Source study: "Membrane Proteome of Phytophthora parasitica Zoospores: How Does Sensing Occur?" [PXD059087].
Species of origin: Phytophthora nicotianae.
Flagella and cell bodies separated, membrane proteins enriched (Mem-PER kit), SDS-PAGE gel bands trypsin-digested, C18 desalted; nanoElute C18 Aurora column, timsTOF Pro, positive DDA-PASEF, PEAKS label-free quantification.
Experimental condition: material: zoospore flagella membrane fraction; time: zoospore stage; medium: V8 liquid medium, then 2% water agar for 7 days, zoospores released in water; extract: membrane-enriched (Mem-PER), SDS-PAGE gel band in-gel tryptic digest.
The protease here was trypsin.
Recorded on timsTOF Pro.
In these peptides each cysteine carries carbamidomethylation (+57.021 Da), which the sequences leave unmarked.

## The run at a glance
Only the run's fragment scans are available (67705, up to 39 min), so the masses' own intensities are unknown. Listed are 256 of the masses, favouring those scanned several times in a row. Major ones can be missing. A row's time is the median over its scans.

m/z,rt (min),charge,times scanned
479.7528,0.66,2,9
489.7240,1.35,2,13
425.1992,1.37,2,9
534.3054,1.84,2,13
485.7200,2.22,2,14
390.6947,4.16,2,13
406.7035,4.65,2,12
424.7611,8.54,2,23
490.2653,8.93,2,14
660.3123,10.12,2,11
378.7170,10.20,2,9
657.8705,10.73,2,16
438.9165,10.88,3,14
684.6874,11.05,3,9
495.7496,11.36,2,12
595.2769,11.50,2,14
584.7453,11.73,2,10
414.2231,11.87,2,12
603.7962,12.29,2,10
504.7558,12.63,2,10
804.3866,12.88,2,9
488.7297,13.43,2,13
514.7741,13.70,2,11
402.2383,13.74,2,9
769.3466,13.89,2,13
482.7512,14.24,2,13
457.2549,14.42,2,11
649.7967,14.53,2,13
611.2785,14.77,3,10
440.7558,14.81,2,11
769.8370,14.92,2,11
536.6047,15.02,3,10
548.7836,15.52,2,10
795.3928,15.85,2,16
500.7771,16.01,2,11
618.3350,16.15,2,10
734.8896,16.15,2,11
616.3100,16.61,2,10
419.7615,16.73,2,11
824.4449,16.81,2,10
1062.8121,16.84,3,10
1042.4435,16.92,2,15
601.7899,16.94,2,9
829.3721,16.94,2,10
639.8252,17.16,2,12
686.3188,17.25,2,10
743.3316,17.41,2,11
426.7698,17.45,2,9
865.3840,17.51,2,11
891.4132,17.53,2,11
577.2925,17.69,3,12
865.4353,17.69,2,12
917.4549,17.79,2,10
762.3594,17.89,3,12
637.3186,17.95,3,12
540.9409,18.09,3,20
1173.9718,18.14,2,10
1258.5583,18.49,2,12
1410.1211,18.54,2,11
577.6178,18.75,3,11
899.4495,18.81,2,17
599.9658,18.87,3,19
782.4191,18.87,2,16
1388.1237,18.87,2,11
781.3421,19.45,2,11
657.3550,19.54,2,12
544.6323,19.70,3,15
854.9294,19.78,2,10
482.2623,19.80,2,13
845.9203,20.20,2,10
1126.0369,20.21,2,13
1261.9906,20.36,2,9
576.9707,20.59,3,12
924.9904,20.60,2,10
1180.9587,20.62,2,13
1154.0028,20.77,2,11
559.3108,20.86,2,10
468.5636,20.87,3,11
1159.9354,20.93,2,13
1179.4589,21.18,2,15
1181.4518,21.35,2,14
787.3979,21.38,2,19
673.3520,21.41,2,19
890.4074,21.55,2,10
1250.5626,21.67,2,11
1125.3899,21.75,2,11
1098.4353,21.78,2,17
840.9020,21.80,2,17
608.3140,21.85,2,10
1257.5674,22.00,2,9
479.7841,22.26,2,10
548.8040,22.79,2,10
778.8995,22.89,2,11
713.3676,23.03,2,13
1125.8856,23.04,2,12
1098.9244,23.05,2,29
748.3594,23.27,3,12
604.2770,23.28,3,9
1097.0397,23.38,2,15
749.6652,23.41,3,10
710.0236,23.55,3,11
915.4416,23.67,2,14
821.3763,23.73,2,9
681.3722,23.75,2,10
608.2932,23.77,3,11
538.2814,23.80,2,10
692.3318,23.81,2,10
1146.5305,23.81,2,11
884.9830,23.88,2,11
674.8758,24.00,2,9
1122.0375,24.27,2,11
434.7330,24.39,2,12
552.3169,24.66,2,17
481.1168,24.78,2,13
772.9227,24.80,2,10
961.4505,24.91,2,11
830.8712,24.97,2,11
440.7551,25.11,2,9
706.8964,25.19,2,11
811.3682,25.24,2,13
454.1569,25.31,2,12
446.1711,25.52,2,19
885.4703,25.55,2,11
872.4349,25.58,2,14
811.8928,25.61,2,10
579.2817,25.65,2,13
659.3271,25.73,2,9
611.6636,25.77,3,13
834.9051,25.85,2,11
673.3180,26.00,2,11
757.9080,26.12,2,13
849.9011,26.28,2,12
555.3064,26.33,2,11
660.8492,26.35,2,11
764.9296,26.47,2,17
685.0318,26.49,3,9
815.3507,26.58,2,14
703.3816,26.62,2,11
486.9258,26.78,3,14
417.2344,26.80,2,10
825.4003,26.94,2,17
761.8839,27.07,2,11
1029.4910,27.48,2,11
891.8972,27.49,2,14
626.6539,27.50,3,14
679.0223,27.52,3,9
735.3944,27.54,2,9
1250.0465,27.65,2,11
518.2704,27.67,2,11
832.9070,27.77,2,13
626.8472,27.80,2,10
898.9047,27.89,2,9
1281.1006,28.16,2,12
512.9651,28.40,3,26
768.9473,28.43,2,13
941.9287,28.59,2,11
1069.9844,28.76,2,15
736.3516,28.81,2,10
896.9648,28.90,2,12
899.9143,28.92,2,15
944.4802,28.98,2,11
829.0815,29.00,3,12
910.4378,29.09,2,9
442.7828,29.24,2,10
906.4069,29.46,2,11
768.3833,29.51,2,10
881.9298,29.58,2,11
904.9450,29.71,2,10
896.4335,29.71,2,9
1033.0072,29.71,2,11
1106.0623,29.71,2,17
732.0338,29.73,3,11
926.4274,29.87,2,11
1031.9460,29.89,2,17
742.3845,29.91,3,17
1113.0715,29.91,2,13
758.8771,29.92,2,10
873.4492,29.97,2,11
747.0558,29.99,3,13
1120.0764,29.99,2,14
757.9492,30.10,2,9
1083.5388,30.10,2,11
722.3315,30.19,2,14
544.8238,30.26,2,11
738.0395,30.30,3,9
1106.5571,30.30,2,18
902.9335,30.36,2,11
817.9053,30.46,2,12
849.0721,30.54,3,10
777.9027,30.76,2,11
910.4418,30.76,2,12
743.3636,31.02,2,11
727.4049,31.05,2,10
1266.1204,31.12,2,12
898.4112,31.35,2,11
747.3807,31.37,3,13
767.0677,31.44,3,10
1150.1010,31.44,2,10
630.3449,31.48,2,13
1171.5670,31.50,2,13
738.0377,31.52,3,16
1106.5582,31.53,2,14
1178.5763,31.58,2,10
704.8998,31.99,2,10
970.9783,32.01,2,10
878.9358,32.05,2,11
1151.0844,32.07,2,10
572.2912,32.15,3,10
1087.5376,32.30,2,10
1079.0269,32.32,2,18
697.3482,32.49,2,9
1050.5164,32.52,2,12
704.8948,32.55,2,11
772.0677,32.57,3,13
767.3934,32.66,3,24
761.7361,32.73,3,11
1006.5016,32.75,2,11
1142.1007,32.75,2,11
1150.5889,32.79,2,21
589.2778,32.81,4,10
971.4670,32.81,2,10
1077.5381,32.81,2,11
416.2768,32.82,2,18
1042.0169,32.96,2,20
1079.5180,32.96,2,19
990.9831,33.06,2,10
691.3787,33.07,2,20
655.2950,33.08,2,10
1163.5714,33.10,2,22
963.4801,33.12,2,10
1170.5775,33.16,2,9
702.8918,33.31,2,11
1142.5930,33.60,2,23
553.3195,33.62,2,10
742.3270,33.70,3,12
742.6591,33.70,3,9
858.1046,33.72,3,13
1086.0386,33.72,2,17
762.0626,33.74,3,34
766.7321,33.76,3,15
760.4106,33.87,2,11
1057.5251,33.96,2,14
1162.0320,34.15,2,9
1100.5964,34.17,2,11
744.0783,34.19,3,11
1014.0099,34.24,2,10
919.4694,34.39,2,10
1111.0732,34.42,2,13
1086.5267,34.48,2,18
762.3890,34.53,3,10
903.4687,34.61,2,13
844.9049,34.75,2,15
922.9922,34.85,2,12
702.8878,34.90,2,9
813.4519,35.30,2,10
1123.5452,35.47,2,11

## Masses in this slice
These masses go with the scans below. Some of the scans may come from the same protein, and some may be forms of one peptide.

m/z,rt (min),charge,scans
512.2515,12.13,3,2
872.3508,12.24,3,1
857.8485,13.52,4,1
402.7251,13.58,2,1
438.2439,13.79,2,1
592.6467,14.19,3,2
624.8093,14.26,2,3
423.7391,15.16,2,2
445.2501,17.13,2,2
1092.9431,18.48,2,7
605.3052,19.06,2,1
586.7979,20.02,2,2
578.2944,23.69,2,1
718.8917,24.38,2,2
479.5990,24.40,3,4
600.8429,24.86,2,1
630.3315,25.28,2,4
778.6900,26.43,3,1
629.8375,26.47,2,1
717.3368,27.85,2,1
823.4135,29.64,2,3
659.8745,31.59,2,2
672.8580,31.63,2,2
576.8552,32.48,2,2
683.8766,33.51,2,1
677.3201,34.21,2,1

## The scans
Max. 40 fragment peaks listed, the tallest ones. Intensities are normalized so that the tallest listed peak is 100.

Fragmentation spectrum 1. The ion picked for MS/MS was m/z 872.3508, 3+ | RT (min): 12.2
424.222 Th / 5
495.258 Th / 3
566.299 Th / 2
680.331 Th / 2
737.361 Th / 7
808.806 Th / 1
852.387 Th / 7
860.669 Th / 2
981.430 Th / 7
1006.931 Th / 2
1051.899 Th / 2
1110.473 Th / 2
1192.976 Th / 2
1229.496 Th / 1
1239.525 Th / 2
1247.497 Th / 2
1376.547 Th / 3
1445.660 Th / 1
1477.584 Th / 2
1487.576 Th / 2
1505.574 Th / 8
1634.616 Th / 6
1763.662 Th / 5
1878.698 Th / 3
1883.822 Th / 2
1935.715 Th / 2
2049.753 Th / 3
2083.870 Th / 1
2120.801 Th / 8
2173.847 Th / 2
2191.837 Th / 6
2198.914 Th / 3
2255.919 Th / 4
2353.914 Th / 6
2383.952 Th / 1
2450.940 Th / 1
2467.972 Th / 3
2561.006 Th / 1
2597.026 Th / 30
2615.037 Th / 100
Explained peaks: 424.222 = y3, 495.258 = y4, 566.299 = y5, 680.331 = y6, 737.361 = y7, 852.387 = y8, 981.430 = y9, 1110.473 = y10, 1239.525 = y11, 1006.931 = y17^2, 2083.870 = y18, 2198.914 = y19, 2255.919 = y20, 1192.976 = y21^2, 1247.497 = b11, 1376.547 = b12, 1505.574 = b13, 1634.616 = b14, 1763.662 = b15, 1878.698 = b16, 1935.715 = b17, 2049.753 = b18, 2120.801 = b19, 2191.837 = b20, 2467.972 = y22-H2O, 1229.496 = b11-H2O, 1487.576 = b13-H2O, 808.806 = b14-H2O^2, 1051.899 = b19-H2O^2, 2173.847 = b20-H2O, 2450.940 = b22-H2O, 1477.584 = a13, 2615.037 = prec
Peptide call: ETEGDAEKEEEEEEEDGNAAYNK, probability 99%
From: Endoplasmin (AM587_10017650, A0A0W8C7F1)

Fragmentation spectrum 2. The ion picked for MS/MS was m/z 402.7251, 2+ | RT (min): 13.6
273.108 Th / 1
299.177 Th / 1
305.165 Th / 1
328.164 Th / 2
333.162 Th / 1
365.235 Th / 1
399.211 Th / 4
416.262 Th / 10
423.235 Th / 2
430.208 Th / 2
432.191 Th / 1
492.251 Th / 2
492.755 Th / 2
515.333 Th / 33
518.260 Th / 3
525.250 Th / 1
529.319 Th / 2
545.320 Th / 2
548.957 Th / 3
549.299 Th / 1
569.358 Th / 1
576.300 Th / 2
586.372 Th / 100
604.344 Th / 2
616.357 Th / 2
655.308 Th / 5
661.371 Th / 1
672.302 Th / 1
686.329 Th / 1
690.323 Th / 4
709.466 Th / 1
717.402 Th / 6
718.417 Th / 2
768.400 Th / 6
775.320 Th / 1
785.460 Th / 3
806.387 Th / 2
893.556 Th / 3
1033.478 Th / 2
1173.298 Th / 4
Explained peaks: 416.262 = y3, 515.333 = y4, 586.372 = y5, 717.402 = y6
Peptide call: SMAVQLR, probability 98%
From: C-factor (AM588_10009042, A0A0W8DKU3)

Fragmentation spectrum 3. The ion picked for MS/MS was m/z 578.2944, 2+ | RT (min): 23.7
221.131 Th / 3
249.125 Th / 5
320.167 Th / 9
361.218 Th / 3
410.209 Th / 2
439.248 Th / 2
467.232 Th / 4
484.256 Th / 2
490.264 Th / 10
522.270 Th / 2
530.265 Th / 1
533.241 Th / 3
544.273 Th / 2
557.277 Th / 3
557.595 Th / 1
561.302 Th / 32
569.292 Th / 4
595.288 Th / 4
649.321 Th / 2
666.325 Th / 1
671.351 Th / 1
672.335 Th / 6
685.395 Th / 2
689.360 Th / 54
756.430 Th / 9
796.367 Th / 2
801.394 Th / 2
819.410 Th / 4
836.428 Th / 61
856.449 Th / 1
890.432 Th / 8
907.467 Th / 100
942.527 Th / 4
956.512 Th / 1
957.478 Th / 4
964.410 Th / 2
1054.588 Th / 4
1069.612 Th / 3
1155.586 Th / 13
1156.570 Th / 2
Explained peaks: 361.218 = y3, 490.264 = y4, 561.302 = y5, 689.360 = y6, 836.428 = y7, 907.467 = y8, 249.125 = b2, 467.232 = b4, 595.288 = b5, 666.325 = b6, 544.273 = y5-NH3, 671.351 = y6-H2O, 672.335 = y6-NH3, 819.410 = y7-NH3, 410.209 = y7-NH3^2, 890.432 = y8-NH3, 221.131 = a2, 569.292 = prec-H2O^2, 1155.586 = prec
Peptide call: TFAFQAEVSR, probability 99%
From: Endoplasmin (AM587_10017650, A0A0W8C7F1)

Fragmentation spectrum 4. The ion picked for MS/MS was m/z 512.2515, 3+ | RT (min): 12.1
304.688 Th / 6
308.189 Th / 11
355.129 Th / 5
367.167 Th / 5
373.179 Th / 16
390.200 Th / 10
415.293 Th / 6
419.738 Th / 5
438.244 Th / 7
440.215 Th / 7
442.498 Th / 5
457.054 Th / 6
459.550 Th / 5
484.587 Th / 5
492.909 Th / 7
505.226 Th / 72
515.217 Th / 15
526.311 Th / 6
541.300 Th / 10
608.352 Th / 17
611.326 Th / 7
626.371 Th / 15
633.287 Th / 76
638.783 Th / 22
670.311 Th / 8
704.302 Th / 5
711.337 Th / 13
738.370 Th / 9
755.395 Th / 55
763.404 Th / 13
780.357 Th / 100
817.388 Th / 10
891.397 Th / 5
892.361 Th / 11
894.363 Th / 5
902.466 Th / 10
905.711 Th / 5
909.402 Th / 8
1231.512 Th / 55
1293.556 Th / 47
Explained peaks: 390.200 = y3, 505.226 = y4, 633.287 = y5, 780.357 = y6, 909.402 = y7, 1293.556 = y11, 711.337 = y12^2, 755.395 = b7, 902.466 = b8, 373.179 = y3-NH3, 891.397 = y7-H2O, 892.361 = y7-NH3, 608.352 = b6-H2O, 738.370 = b7-NH3
Peptide call: LKPDATEFQDQDK, probability 99%
From: Endoplasmin (AM587_10017650, A0A0W8C7F1)

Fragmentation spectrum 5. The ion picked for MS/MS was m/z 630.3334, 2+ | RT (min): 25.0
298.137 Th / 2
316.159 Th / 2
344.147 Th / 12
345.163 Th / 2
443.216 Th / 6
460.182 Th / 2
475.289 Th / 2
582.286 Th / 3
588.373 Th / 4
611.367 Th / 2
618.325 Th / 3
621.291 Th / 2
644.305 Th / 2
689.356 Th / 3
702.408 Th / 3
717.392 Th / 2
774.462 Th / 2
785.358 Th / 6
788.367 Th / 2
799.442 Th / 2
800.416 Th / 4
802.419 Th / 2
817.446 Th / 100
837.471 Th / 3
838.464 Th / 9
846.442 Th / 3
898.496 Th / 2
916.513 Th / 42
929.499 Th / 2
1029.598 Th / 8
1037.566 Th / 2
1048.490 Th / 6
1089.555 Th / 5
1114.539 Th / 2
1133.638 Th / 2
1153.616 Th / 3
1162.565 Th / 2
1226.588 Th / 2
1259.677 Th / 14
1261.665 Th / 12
Explained peaks: 475.289 = y5, 588.373 = y6, 817.446 = y8, 916.513 = y9, 1029.598 = y10, 344.147 = b3, 443.216 = b4, 799.442 = y8-H2O, 800.416 = y8-NH3, 898.496 = y9-H2O
Peptide call: DDLVN(deam)NLGTVAK, probability 85% / DDLVNN(deam)LGTVAK, probability 10%
From: Endoplasmin (AM587_10017650, A0A0W8C7F1)

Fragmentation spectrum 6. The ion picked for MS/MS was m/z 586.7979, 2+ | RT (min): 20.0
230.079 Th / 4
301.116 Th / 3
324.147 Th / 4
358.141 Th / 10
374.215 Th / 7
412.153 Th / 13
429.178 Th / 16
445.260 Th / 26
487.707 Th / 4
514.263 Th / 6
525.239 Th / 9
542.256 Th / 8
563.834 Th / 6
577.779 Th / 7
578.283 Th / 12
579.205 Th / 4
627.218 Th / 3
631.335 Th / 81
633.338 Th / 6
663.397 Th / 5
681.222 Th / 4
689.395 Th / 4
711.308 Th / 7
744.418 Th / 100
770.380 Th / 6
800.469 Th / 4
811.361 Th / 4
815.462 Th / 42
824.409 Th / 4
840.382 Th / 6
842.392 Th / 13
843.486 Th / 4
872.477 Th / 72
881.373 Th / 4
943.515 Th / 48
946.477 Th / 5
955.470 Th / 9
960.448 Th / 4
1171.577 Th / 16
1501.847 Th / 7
Explained peaks: 374.215 = y3, 445.260 = y4, 631.335 = y5, 744.418 = y6, 815.462 = y7, 872.477 = y8, 943.515 = y9, 230.079 = b2, 301.116 = b3, 358.141 = b4, 429.178 = b5, 542.256 = b6, 412.153 = b5-NH3, 525.239 = b6-NH3, 711.308 = b7-NH3, 514.263 = a6, 577.779 = prec-H2O^2, 578.283 = prec-NH3^2
Peptide call: DNAGAIWAAQR, probability 99%
From: Dipeptidase (L915_12696, W2GFZ0)

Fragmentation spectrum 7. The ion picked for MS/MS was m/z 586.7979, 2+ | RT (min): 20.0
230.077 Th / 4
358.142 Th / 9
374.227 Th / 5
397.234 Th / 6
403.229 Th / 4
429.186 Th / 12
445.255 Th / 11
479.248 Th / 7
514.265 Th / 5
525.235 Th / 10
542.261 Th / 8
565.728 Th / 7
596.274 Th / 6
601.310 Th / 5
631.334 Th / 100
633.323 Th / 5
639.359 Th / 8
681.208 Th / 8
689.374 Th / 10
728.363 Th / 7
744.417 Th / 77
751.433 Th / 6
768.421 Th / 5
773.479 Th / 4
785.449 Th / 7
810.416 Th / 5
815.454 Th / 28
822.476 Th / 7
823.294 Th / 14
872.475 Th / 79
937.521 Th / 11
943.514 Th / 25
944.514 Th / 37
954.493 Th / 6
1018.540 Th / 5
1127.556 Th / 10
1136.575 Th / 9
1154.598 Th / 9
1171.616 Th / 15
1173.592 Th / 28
Same precursor as scan 6 and at about the same time. The peaks in common include that scan's b4, b6, y4, y5, y6, y7, y8 and y9.
Explained peaks: 445.255 = y4, 631.334 = y5, 744.417 = y6, 815.454 = y7, 872.475 = y8, 943.514 = y9, 230.077 = b2, 358.142 = b4, 542.261 = b6, 525.235 = b6-NH3, 514.265 = a6
Peptide call: DNAGAIWAAQR, probability 99%
From: Dipeptidase (L915_12696, W2GFZ0)

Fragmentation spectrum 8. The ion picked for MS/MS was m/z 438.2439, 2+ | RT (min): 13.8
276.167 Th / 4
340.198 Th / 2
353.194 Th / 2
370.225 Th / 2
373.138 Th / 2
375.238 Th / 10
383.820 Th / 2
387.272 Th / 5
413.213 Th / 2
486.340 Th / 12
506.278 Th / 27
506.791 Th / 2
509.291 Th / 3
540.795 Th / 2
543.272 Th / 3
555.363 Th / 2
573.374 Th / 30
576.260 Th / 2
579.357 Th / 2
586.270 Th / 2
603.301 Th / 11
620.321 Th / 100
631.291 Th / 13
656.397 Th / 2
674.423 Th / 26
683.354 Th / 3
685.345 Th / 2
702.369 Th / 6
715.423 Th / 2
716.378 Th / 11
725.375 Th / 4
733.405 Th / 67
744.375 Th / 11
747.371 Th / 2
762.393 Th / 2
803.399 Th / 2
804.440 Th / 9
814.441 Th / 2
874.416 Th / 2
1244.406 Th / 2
Explained peaks: 276.167 = y2, 375.238 = y3, 506.278 = y4, 620.321 = y5, 733.405 = y6, 804.440 = y7, 603.301 = y5-NH3, 716.378 = y6-NH3, 683.354 = b7-H2O
Peptide call: AALNMVTR, probability 99%
From: C-factor (AM588_10009042, A0A0W8DKU3)

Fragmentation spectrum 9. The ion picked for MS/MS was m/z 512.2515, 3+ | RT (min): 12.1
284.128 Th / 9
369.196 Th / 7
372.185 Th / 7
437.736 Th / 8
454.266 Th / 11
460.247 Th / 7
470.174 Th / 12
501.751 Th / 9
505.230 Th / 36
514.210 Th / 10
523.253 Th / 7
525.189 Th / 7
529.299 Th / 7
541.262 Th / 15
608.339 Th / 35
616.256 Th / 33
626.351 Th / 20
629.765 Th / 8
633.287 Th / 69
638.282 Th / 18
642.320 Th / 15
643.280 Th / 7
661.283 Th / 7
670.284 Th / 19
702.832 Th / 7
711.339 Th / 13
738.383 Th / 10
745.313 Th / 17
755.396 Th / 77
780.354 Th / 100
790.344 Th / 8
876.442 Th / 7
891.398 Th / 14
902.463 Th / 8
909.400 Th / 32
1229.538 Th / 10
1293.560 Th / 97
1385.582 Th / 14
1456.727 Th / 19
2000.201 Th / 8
Same precursor as scan 4 and at about the same time. Recurring here: scan 4's b7, b8, y4, y5, y6, y7, y11 and y12^2.
Explained peaks: 505.230 = y4, 633.287 = y5, 780.354 = y6, 909.400 = y7, 1293.560 = y11, 711.339 = y12^2, 454.266 = b4, 626.351 = b6, 755.396 = b7, 902.463 = b8, 372.185 = y3-H2O, 616.256 = y5-NH3, 891.398 = y7-H2O, 638.282 = y11-H2O^2, 608.339 = b6-H2O, 369.196 = b7-H2O^2, 661.283 = internal PDATEF
Peptide call: LKPDATEFQDQDK, probability 99%
From: Endoplasmin (AM587_10017650, A0A0W8C7F1)

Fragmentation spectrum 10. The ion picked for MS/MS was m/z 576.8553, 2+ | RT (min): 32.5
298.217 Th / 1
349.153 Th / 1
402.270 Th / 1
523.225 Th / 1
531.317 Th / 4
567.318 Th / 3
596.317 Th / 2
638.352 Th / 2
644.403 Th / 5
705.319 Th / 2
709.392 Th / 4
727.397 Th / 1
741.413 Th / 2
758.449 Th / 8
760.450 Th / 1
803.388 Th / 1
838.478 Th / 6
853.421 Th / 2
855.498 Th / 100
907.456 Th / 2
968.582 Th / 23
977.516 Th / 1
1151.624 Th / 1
Explained peaks: 402.270 = y4, 531.317 = y5, 644.403 = y6, 758.449 = y7, 855.498 = y8, 968.582 = y9, 298.217 = b3, 741.413 = y7-NH3, 838.478 = y8-NH3, 567.318 = internal PNLEL, 638.352 = internal PNLELA
Peptide call: ALLPNLELAAK, probability 99%
From: C-factor (AM588_10009042, A0A0W8DKU3)

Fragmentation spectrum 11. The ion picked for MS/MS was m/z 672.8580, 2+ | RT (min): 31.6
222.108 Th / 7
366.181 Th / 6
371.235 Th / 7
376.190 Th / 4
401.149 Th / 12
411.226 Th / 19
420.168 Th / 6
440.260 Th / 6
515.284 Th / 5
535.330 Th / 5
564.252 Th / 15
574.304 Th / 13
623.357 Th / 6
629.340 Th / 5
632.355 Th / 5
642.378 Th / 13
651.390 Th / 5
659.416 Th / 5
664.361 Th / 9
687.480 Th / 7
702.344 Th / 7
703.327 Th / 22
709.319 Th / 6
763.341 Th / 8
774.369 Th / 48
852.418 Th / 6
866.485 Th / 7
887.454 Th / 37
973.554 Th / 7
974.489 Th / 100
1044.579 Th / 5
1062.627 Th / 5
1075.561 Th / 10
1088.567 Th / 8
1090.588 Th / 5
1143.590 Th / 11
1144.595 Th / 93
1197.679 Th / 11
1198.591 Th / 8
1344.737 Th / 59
Explained peaks: 411.226 = y3, 703.327 = y5, 774.369 = y6, 887.454 = y7, 974.489 = y8, 1144.595 = y10, 629.340 = y11^2, 371.235 = b4, 642.378 = b7, 1198.591 = b11
Peptide call: SIGLSLAEYYTK, probability 99%
From: C-factor (AM588_10009042, A0A0W8DKU3)

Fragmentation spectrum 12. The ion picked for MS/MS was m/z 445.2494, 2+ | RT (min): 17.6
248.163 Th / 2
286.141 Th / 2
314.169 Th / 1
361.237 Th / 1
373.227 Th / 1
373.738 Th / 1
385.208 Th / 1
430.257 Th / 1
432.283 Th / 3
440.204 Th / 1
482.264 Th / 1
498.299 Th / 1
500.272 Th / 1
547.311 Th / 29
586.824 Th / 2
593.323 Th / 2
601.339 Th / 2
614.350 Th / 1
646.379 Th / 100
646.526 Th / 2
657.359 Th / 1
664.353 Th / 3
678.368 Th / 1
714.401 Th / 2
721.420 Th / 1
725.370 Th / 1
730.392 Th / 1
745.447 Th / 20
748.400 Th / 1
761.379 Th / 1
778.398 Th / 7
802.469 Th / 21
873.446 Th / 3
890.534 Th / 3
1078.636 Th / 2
Explained peaks: 248.163 = y2, 432.283 = y4, 547.311 = y5, 646.379 = y6, 745.447 = y7, 373.227 = y7^2, 802.469 = y8, 286.141 = internal VDA, 385.208 = internal VVDA
Peptide call: SGVVDALTK, probability 90%
From: c-Myc-binding protein (AM587_10009625, A0A0W8DQZ1)

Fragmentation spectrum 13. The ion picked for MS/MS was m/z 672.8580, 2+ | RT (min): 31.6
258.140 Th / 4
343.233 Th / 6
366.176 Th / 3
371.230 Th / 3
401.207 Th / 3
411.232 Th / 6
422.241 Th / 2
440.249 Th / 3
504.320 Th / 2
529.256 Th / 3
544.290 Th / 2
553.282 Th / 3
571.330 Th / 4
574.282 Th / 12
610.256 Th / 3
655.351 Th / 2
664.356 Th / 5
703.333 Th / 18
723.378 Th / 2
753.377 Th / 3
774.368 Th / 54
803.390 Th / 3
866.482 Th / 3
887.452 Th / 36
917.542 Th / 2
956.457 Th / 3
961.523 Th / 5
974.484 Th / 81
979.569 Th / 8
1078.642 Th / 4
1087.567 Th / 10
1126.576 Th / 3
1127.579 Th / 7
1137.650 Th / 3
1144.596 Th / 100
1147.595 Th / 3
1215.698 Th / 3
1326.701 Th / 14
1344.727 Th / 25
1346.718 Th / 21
The same precursor as scan 11 and at about the same time. Shared peaks include that scan's b4, y3, y5, y6, y7, y8 and y10.
Explained peaks: 411.232 = y3, 574.282 = y4, 703.333 = y5, 774.368 = y6, 887.452 = y7, 974.484 = y8, 1087.567 = y9, 544.290 = y9^2, 1144.596 = y10, 258.140 = b3, 371.230 = b4, 956.457 = y8-H2O, 1126.576 = y10-H2O, 1127.579 = y10-NH3, 440.249 = b5-H2O, 343.233 = a4, 401.207 = internal SLAE
Peptide call: SIGLSLAEYYTK, probability 99%
From: C-factor (AM588_10009042, A0A0W8DKU3)

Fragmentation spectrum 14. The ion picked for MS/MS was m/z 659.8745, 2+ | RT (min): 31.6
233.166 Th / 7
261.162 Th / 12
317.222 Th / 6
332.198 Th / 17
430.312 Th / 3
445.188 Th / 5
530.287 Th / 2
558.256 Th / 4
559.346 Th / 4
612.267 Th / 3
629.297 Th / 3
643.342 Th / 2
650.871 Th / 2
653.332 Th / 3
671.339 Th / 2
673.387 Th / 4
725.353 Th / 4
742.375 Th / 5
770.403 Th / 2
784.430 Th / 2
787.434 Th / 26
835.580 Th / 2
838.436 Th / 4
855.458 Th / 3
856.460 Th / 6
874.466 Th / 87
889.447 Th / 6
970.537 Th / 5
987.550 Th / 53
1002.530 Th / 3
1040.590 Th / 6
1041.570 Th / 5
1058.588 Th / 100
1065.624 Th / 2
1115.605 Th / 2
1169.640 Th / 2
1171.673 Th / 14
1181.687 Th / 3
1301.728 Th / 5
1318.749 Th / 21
Explained peaks: 317.222 = y3, 559.346 = y5, 673.387 = y6, 787.434 = y7, 874.466 = y8, 987.550 = y9, 1058.588 = y10, 1171.673 = y11, 261.162 = b2, 332.198 = b3, 889.447 = b8, 1002.530 = b9, 1115.605 = b10, 770.403 = y7-NH3, 856.460 = y8-H2O, 1041.570 = y10-NH3, 233.166 = a2, 650.871 = prec-H2O^2, 1318.749 = prec
Peptide call: FLALSNNELLGK, probability 99%
From: Endoplasmin (AM587_10017650, A0A0W8C7F1)

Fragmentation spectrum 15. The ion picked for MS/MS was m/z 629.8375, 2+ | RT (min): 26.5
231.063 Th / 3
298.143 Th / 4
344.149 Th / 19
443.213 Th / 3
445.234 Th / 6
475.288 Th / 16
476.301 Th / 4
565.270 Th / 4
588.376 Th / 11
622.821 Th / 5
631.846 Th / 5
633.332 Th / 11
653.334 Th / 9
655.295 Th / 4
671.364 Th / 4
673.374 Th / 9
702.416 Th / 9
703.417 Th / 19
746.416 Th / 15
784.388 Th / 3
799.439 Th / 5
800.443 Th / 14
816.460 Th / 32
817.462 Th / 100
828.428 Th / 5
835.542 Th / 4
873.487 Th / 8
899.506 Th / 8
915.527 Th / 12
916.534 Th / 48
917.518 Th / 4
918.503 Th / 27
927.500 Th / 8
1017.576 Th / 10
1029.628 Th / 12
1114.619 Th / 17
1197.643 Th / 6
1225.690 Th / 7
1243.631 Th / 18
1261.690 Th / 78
Relative to scan 5, this peptide measures about 0.99 Da lighter. Recurring here: that scan's b3, b4, y5 and y6. Moved by the same mass: that scan's y8 to 816.460, y9 to 915.527.
Explained peaks: 475.288 = y5, 588.376 = y6, 702.416 = y7, 816.460 = y8, 915.527 = y9, 231.063 = b2, 344.149 = b3, 443.213 = b4, 784.388 = b7, 799.439 = y8-NH3
Peptide call: DDLVNNLGTVAK, probability 99%
From: Endoplasmin (AM587_10017650, A0A0W8C7F1)

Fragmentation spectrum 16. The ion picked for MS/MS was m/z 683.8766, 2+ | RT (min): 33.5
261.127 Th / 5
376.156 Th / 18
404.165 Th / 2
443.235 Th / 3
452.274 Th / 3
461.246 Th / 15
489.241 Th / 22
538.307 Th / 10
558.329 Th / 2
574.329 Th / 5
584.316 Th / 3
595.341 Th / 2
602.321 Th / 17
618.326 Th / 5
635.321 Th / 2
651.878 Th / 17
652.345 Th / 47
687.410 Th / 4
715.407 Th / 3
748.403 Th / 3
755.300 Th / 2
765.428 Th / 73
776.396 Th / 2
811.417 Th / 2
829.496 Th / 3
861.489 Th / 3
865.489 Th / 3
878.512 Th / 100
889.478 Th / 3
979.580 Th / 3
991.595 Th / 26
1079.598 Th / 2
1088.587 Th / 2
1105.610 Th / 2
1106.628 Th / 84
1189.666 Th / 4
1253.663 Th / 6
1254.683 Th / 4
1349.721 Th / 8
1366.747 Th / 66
Explained peaks: 538.307 = y4, 652.345 = y5, 765.428 = y6, 878.512 = y7, 991.595 = y8, 1106.628 = y9, 1253.663 = y10, 261.127 = b2, 376.156 = b3, 489.241 = b4, 602.321 = b5, 715.407 = b6, 635.321 = y5-NH3, 748.403 = y6-NH3, 861.489 = y7-NH3, 1189.666 = y10-CH4SO, 618.326 = y10-H2O^2, 584.316 = b5-H2O, 461.246 = a4, 574.329 = a5, 687.410 = a6, 651.878 = prec-CH4SO^2, 1366.747 = prec
Peptide call: LM(ox)DILINSLYR, probability 99%
From: Endoplasmin (AM587_10017650, A0A0W8C7F1)

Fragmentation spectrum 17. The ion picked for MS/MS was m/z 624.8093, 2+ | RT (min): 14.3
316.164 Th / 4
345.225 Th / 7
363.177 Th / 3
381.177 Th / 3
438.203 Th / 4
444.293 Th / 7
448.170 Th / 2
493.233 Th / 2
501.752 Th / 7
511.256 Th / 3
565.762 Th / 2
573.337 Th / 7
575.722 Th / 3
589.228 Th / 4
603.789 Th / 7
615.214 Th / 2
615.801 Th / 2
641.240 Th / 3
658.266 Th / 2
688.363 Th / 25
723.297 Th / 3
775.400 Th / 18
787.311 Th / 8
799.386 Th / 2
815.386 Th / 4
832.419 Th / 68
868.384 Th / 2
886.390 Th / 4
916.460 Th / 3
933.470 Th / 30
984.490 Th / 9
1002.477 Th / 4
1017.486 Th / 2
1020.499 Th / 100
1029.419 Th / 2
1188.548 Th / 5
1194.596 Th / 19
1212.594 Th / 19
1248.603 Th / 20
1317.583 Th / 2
Explained peaks: 345.225 = y3, 444.293 = y4, 573.337 = y5, 688.363 = y6, 775.400 = y7, 832.419 = y8, 933.470 = y9, 1020.499 = y10, 1017.486 = b10, 815.386 = y8-NH3, 1002.477 = y10-H2O, 501.752 = y10-H2O^2, 658.266 = b7-H2O, 787.311 = b8-H2O, 886.390 = b9-H2O, 615.801 = prec-H2O^2, 1248.603 = prec
Peptide call: EVSTGSDEVLGR, probability 99%
From: Endoplasmin (AM587_10017650, A0A0W8C7F1)

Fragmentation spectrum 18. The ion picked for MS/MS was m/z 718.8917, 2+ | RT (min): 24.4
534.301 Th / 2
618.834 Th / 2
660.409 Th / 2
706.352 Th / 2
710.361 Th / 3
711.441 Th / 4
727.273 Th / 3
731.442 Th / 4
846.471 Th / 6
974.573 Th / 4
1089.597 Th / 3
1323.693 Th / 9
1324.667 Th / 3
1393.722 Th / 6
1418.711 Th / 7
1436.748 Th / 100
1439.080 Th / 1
Explained peaks: 660.409 = y6, 731.442 = y7, 846.471 = y8, 974.573 = y9, 1089.597 = y10, 618.834 = y11^2, 1323.693 = y12, 706.352 = b6
Peptide call: ISFDKDAGTLTIR, probability 99%
From: Endoplasmin (AM587_10017650, A0A0W8C7F1)

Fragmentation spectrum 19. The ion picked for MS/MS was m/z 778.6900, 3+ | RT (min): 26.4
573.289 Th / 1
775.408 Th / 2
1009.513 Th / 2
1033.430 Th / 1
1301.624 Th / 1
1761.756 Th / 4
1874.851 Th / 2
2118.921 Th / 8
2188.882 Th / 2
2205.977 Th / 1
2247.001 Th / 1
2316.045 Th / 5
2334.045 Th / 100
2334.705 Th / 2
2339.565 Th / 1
Explained peaks: 775.408 = y6, 1009.513 = y8, 1301.624 = y10, 1761.756 = y14, 1874.851 = y15, 2118.921 = y17, 2247.001 = y18, 573.289 = b5, 1033.430 = b9, 2334.045 = prec
Peptide call: SKDEISDEEYESFYHSLQK, probability 90%
From: Endoplasmin (AM587_10017650, A0A0W8C7F1)

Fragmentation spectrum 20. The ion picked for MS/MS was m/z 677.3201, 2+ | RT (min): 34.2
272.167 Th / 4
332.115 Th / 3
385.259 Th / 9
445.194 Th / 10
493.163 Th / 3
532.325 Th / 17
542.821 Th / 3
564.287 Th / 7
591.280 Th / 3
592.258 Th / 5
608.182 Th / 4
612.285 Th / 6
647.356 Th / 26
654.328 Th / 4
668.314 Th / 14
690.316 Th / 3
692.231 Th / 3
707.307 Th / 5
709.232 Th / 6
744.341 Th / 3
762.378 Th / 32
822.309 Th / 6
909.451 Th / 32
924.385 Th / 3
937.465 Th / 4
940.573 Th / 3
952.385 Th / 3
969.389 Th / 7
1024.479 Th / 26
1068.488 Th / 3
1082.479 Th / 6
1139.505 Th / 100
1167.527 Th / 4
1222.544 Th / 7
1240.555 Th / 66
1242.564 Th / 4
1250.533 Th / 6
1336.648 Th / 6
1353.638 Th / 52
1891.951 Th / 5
Explained peaks: 272.167 = y2, 385.259 = y3, 532.325 = y4, 647.356 = y5, 762.378 = y6, 909.451 = y7, 1024.479 = y8, 1139.505 = y9, 1240.555 = y10, 445.194 = b4, 592.258 = b5, 822.309 = b7, 969.389 = b8, 1082.479 = b9, 1222.544 = y10-H2O, 668.314 = prec-H2O^2, 1353.638 = prec
Peptide call: ITDDFDDFLPR, probability 99%
From: Endoplasmin (AM587_10017650, A0A0W8C7F1)

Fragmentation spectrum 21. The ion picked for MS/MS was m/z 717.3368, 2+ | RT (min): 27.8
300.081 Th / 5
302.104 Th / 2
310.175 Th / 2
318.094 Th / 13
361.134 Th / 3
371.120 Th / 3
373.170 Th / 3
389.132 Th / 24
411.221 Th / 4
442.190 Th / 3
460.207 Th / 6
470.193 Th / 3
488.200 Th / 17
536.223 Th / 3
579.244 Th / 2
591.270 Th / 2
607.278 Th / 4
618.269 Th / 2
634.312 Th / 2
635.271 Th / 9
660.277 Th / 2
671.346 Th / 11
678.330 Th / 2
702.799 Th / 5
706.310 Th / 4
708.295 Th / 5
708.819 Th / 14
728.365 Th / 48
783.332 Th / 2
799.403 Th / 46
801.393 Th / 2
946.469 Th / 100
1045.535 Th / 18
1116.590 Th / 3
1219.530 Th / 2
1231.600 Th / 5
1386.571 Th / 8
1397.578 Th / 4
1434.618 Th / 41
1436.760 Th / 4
Explained peaks: 310.175 = y2, 411.221 = y3, 671.346 = y5, 728.365 = y6, 799.403 = y7, 946.469 = y8, 1045.535 = y9, 1116.590 = y10, 1231.600 = y11, 318.094 = b3, 389.132 = b4, 488.200 = b5, 635.271 = b6, 706.310 = b7, 300.081 = b3-H2O, 371.120 = b4-H2O, 470.193 = b5-H2O, 361.134 = a4, 460.207 = a5, 607.278 = a6, 708.819 = prec-NH3^2, 373.170 = internal SDAV
Peptide call: DSDAVFAGPYTYK, probability 99%
From: glucan endo-1,3-beta-D-glucosidase (L914_11064, W2N4R4)

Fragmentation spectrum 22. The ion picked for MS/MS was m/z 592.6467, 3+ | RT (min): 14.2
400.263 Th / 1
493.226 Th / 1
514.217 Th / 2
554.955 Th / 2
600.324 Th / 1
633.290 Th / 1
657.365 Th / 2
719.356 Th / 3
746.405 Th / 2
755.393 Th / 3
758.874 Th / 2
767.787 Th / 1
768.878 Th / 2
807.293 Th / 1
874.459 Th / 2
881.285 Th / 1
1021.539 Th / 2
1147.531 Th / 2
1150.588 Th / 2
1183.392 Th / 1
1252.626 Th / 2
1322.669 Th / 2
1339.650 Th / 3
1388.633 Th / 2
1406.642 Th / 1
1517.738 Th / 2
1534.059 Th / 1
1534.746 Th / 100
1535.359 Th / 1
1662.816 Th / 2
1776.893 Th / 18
Compared with scan 4, this peptide measures about 241.19 Da heavier. Recurring here: that scan's b7. Moved by the same mass: scan 4's y4 to 746.405 (y6 here), y5 to 874.459 (y7 here), y6 to 1021.539 (y8 here), y7 to 1150.588 (y9 here), y11 to 1534.746 (y13 here).
Explained peaks: 746.405 = y6, 874.459 = y7, 1021.539 = y8, 1150.588 = y9, 1322.669 = y11, 719.356 = y12^2, 1534.746 = y13, 1662.816 = y14, 554.955 = y14^3, 755.393 = b7, 1388.633 = b12, 758.874 = b13^2, 1517.738 = y13-NH3, 514.217 = internal PDATE
Peptide call: LKPDATEFQDQDKLK, probability 99%
From: Endoplasmin (AM587_10017650, A0A0W8C7F1)

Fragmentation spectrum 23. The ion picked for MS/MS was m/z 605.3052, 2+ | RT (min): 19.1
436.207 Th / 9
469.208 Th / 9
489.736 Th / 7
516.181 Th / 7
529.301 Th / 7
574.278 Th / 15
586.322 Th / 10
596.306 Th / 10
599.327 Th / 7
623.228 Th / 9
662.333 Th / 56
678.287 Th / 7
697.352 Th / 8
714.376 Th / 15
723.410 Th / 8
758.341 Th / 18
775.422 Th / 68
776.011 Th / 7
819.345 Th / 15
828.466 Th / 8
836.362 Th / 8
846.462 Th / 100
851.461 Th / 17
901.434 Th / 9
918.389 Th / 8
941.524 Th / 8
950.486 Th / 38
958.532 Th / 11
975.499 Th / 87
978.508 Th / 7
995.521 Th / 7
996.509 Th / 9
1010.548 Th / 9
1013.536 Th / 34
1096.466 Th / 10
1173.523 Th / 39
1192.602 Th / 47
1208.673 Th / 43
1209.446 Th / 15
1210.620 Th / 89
Explained peaks: 662.333 = y6, 775.422 = y7, 846.462 = y8, 975.499 = y9, 596.306 = prec-H2O^2
Peptide call: AYEALTDEVAK, probability 85% / another sequence or form, probability 15%
From: J domain-containing protein (L914_18319, W2ME77)

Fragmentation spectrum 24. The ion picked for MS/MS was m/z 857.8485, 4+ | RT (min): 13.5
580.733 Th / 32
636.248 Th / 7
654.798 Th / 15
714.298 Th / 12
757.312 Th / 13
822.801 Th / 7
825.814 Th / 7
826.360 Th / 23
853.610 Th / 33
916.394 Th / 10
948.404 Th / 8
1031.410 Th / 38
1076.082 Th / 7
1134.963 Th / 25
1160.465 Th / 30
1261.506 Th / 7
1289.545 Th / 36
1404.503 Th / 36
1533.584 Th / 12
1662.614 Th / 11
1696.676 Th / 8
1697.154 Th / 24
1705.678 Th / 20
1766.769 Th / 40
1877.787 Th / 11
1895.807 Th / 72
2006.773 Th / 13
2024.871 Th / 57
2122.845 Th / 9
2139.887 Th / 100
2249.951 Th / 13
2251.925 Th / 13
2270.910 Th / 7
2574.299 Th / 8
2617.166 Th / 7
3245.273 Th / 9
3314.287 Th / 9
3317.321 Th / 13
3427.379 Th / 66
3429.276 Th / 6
Explained peaks: 654.798 = y12^2, 826.360 = y15^2, 1766.769 = y16, 1895.807 = y17, 948.404 = y17^2, 2024.871 = y18, 2139.887 = y19, 1134.963 = y20^2, 916.394 = b8, 1031.410 = b9, 1160.465 = b10, 580.733 = b10^2, 1404.503 = b12, 1533.584 = b13, 1662.614 = b14, 1877.787 = y17-H2O, 2122.845 = y19-NH3, 2251.925 = y20-NH3, 636.248 = b11-H2O^2, 822.801 = b14-H2O^2
Peptide call: LAEKDEDDDEEDEEDDEVVDTSADESNDKK, probability 90%
From: Endoplasmin (AM587_10017650, A0A0W8C7F1)

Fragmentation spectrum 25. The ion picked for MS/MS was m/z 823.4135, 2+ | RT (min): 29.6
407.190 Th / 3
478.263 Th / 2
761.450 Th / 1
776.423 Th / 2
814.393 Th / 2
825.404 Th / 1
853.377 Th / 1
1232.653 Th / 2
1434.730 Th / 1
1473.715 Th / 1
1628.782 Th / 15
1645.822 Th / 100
Explained peaks: 478.263 = y4, 776.423 = y7, 1434.730 = y13, 853.377 = b8-NH3, 814.393 = prec-H2O^2, 1645.822 = prec
Peptide call: PNSNTDQLNALSPFK, probability 60% / another sequence or form, probability 40%
From: C-factor (AM588_10009042, A0A0W8DKU3), if the peptide is right

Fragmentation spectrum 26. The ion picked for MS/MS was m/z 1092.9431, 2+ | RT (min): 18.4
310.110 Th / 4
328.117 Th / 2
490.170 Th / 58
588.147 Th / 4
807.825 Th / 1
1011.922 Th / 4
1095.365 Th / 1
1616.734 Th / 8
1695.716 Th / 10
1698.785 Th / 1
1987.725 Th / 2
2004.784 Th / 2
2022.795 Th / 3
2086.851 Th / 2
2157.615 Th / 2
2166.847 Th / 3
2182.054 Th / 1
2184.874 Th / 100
Explained peaks: no ion series assigned
Peptide call: no reliable match

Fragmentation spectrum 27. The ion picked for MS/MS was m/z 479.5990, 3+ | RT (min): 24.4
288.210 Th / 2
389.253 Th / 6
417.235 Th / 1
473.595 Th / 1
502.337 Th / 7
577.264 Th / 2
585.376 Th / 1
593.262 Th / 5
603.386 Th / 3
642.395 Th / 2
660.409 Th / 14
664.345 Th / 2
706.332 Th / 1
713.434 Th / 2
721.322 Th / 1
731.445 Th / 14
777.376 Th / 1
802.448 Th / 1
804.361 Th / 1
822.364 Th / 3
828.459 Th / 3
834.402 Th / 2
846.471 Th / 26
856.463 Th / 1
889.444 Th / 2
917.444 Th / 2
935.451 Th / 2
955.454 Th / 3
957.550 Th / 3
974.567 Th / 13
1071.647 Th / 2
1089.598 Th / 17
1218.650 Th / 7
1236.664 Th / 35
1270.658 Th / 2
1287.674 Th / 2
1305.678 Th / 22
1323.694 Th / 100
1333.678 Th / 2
The same neutral mass as scan 18, at another charge and at about the same time. Recurring here: scan 18's y6, y7, y8, y9, y10 and y12.
Explained peaks: 389.253 = y3, 502.337 = y4, 603.386 = y5, 660.409 = y6, 731.445 = y7, 846.471 = y8, 974.567 = y9, 1089.598 = y10, 1236.664 = y11, 1323.694 = y12, 777.376 = b7, 834.402 = b8, 935.451 = b9, 585.376 = y5-H2O, 642.395 = y6-H2O, 713.434 = y7-H2O, 828.459 = y8-H2O, 1218.650 = y11-H2O, 1305.678 = y12-H2O, 917.444 = b9-H2O, 473.595 = prec-H2O^3
Peptide call: ISFDKDAGTLTIR, probability 99%
From: Endoplasmin (AM587_10017650, A0A0W8C7F1)

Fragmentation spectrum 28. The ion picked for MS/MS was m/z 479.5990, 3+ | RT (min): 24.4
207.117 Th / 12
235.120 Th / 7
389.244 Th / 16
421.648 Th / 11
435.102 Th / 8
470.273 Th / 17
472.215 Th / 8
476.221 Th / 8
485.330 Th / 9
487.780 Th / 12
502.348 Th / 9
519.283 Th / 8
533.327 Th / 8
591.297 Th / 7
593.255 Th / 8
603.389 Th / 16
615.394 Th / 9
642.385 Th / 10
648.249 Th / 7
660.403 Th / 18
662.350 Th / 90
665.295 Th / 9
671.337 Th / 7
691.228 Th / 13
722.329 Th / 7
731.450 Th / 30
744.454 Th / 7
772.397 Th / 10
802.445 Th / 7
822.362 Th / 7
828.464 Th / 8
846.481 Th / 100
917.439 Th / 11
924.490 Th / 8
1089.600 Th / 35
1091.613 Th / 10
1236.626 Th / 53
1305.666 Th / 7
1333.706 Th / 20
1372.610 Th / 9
The same precursor as scan 27 and at about the same time. The peaks in common include that scan's y3, y5, y6, y7, y8 and y10.
Explained peaks: 389.244 = y3, 603.389 = y5, 660.403 = y6, 731.450 = y7, 846.481 = y8, 487.780 = y9^2, 1089.600 = y10, 662.350 = y12^2, 642.385 = y6-H2O, 828.464 = y8-H2O, 1305.666 = y12-H2O, 917.439 = b9-H2O
Peptide call: ISFDKDAGTLTIR, probability 99%
From: Endoplasmin (AM587_10017650, A0A0W8C7F1)

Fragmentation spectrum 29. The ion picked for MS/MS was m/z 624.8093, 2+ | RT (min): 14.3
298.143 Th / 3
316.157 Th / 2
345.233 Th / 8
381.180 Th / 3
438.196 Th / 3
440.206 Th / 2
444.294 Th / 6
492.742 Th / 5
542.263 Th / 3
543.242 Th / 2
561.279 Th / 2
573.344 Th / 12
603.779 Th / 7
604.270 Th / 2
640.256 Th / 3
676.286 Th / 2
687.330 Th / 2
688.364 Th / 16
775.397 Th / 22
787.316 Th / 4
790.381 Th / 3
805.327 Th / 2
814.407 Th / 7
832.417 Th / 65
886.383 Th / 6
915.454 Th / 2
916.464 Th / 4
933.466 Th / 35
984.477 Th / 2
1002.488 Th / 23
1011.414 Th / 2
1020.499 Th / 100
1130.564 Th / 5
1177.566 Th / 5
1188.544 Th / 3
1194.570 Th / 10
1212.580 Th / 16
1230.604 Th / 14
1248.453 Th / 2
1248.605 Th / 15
The same precursor as scan 17 and at about the same time. The peaks in common include that scan's y4, y6, y7, y8, y9 and y10.
Explained peaks: 444.294 = y4, 688.364 = y6, 775.397 = y7, 832.417 = y8, 933.466 = y9, 1020.499 = y10, 676.286 = b7, 805.327 = b8, 814.407 = y8-H2O, 915.454 = y9-H2O, 1002.488 = y10-H2O, 298.143 = b3-H2O, 543.242 = b6-H2O, 787.316 = b8-H2O, 886.383 = b9-H2O, 1248.605 = prec
Peptide call: EVSTGSDEVLGR, probability 99%
From: Endoplasmin (AM587_10017650, A0A0W8C7F1)

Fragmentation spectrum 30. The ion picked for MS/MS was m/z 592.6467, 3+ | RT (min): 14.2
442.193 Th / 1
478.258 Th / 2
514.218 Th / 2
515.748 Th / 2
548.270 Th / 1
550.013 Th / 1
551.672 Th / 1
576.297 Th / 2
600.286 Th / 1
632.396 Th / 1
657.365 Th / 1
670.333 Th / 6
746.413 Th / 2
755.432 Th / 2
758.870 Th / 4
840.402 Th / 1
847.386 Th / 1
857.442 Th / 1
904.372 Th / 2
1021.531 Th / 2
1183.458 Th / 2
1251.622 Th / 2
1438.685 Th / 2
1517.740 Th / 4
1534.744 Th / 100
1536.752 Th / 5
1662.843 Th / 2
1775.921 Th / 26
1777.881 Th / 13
The same precursor as scan 22 and at about the same time. Shared peaks include that scan's b13^2, y6, y8, y13 and y14.
Explained peaks: 746.413 = y6, 1021.531 = y8, 1251.622 = y10, 1534.744 = y13, 1662.843 = y14, 758.870 = b13^2, 857.442 = y7-NH3, 1517.740 = y13-NH3, 1775.921 = prec, 514.218 = internal PDATE
Peptide call: LKPDATEFQDQDKLK, probability 90%
From: Endoplasmin (AM587_10017650, A0A0W8C7F1)

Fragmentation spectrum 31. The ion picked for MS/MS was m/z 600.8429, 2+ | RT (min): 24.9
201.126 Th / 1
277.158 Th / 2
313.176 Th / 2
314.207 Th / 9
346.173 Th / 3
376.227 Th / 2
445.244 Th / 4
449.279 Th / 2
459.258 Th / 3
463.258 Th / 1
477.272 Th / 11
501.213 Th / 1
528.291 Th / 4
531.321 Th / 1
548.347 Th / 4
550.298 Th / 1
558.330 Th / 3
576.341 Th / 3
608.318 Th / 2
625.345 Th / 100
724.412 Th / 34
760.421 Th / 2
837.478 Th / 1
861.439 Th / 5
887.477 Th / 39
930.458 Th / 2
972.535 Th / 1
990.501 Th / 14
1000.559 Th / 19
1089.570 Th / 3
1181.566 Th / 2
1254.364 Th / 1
Explained peaks: 528.291 = y5, 625.345 = y6, 313.176 = y6^2, 724.412 = y7, 887.477 = y8, 1000.559 = y9, 201.126 = b2, 314.207 = b3, 477.272 = b4, 576.341 = b5, 608.318 = y6-NH3, 459.258 = b4-H2O, 558.330 = b5-H2O, 449.279 = a4, 548.347 = a5, 277.158 = internal LY, 376.227 = internal LYV
Peptide call: SILYVPGQAPR, probability 99%
From: Endoplasmin (AM587_10017650, A0A0W8C7F1)

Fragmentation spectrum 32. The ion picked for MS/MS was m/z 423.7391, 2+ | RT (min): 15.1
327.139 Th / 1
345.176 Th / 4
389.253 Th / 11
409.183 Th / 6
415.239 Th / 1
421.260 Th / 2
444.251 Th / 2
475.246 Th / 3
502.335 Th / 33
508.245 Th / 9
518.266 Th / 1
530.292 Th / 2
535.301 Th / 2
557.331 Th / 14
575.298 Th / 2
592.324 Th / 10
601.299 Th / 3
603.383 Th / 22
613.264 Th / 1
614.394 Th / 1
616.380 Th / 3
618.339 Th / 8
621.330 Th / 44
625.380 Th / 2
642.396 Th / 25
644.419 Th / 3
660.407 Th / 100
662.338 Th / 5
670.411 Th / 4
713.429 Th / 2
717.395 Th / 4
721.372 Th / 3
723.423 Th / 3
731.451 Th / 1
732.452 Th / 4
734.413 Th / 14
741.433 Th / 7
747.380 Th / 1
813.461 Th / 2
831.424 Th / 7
Against scan 27, this peptide measures about 590.31 Da lighter. Shared peaks include that scan's y3, y4, y5, y6 and y7.
Explained peaks: 389.253 = y3, 502.335 = y4, 603.383 = y5, 660.407 = y6, 731.451 = y7, 642.396 = y6-H2O, 713.429 = y7-H2O
Peptide call: DAGTLTIR, probability 99%
From: Endoplasmin (AM587_10017650, A0A0W8C7F1)

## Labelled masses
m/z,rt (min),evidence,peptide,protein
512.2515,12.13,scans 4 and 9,LKPDATEFQDQDK,Endoplasmin (A0A0W8C7F1)
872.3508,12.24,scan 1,ETEGDAEKEEEEEEEDGNAAYNK,Endoplasmin (A0A0W8C7F1)
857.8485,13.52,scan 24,LAEKDEDDDEEDEEDDEVVDTSADESNDKK,Endoplasmin (A0A0W8C7F1)
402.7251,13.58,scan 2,SMAVQLR,C-factor (A0A0W8DKU3)
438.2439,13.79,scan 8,AALNMVTR,C-factor (A0A0W8DKU3)
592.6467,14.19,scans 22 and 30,LKPDATEFQDQDKLK,Endoplasmin (A0A0W8C7F1)
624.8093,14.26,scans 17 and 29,EVSTGSDEVLGR,Endoplasmin (A0A0W8C7F1)
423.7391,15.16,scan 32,DAGTLTIR,Endoplasmin (A0A0W8C7F1)
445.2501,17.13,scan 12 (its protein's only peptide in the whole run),SGVVDALTK,c-Myc-binding protein (A0A0W8DQZ1) (rests on one peptide)
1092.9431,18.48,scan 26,no label,-
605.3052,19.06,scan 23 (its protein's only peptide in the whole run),AYEALTDEVAK,J domain-containing protein (W2ME77) (rests on one peptide)
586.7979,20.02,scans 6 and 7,DNAGAIWAAQR,Dipeptidase (W2GFZ0)
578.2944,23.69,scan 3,TFAFQAEVSR,Endoplasmin (A0A0W8C7F1)
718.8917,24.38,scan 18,ISFDKDAGTLTIR,Endoplasmin (A0A0W8C7F1)
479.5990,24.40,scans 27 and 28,ISFDKDAGTLTIR,Endoplasmin (A0A0W8C7F1)
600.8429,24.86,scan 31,SILYVPGQAPR,Endoplasmin (A0A0W8C7F1)
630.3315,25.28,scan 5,DDLVN(deam)NLGTVAK (site uncertain),Endoplasmin (A0A0W8C7F1)
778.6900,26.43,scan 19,SKDEISDEEYESFYHSLQK,Endoplasmin (A0A0W8C7F1)
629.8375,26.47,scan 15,DDLVNNLGTVAK,Endoplasmin (A0A0W8C7F1)
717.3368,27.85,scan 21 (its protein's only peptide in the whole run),DSDAVFAGPYTYK,"glucan endo-1,3-beta-D-glucosidase (W2N4R4) (rests on one peptide)"
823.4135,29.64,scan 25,PNSNTDQLNALSPFK (uncertain),"C-factor (A0A0W8DKU3), if the peptide is right"
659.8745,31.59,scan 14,FLALSNNELLGK,Endoplasmin (A0A0W8C7F1)
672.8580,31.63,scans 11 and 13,SIGLSLAEYYTK,C-factor (A0A0W8DKU3)
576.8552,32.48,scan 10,ALLPNLELAAK,C-factor (A0A0W8DKU3)
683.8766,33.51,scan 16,LM(ox)DILINSLYR,Endoplasmin (A0A0W8C7F1)
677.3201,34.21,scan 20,ITDDFDDFLPR,Endoplasmin (A0A0W8C7F1)

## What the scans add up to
- Scans 1, 3, 4, 5, 9, 14, 15, 16, 17, 18, 19, 20, 22, 24, 27, 28, 29, 30, 31 and 32: 14 peptides of Endoplasmin (AM587_10017650, A0A0W8C7F1). These scans cover residues 30-41, 61-81, 103-114, 122-134, 143-154, 234-248, 337-355, 377-387, 409-419 and 466-518 of its 835 residues.
- Scans 2, 8, 10, 11 and 13: 4 peptides of C-factor (AM588_10009042, A0A0W8DKU3). These scans cover residues 16-27, 116-126 and 165-179 of its 242 residues. Scan 25 may belong here too.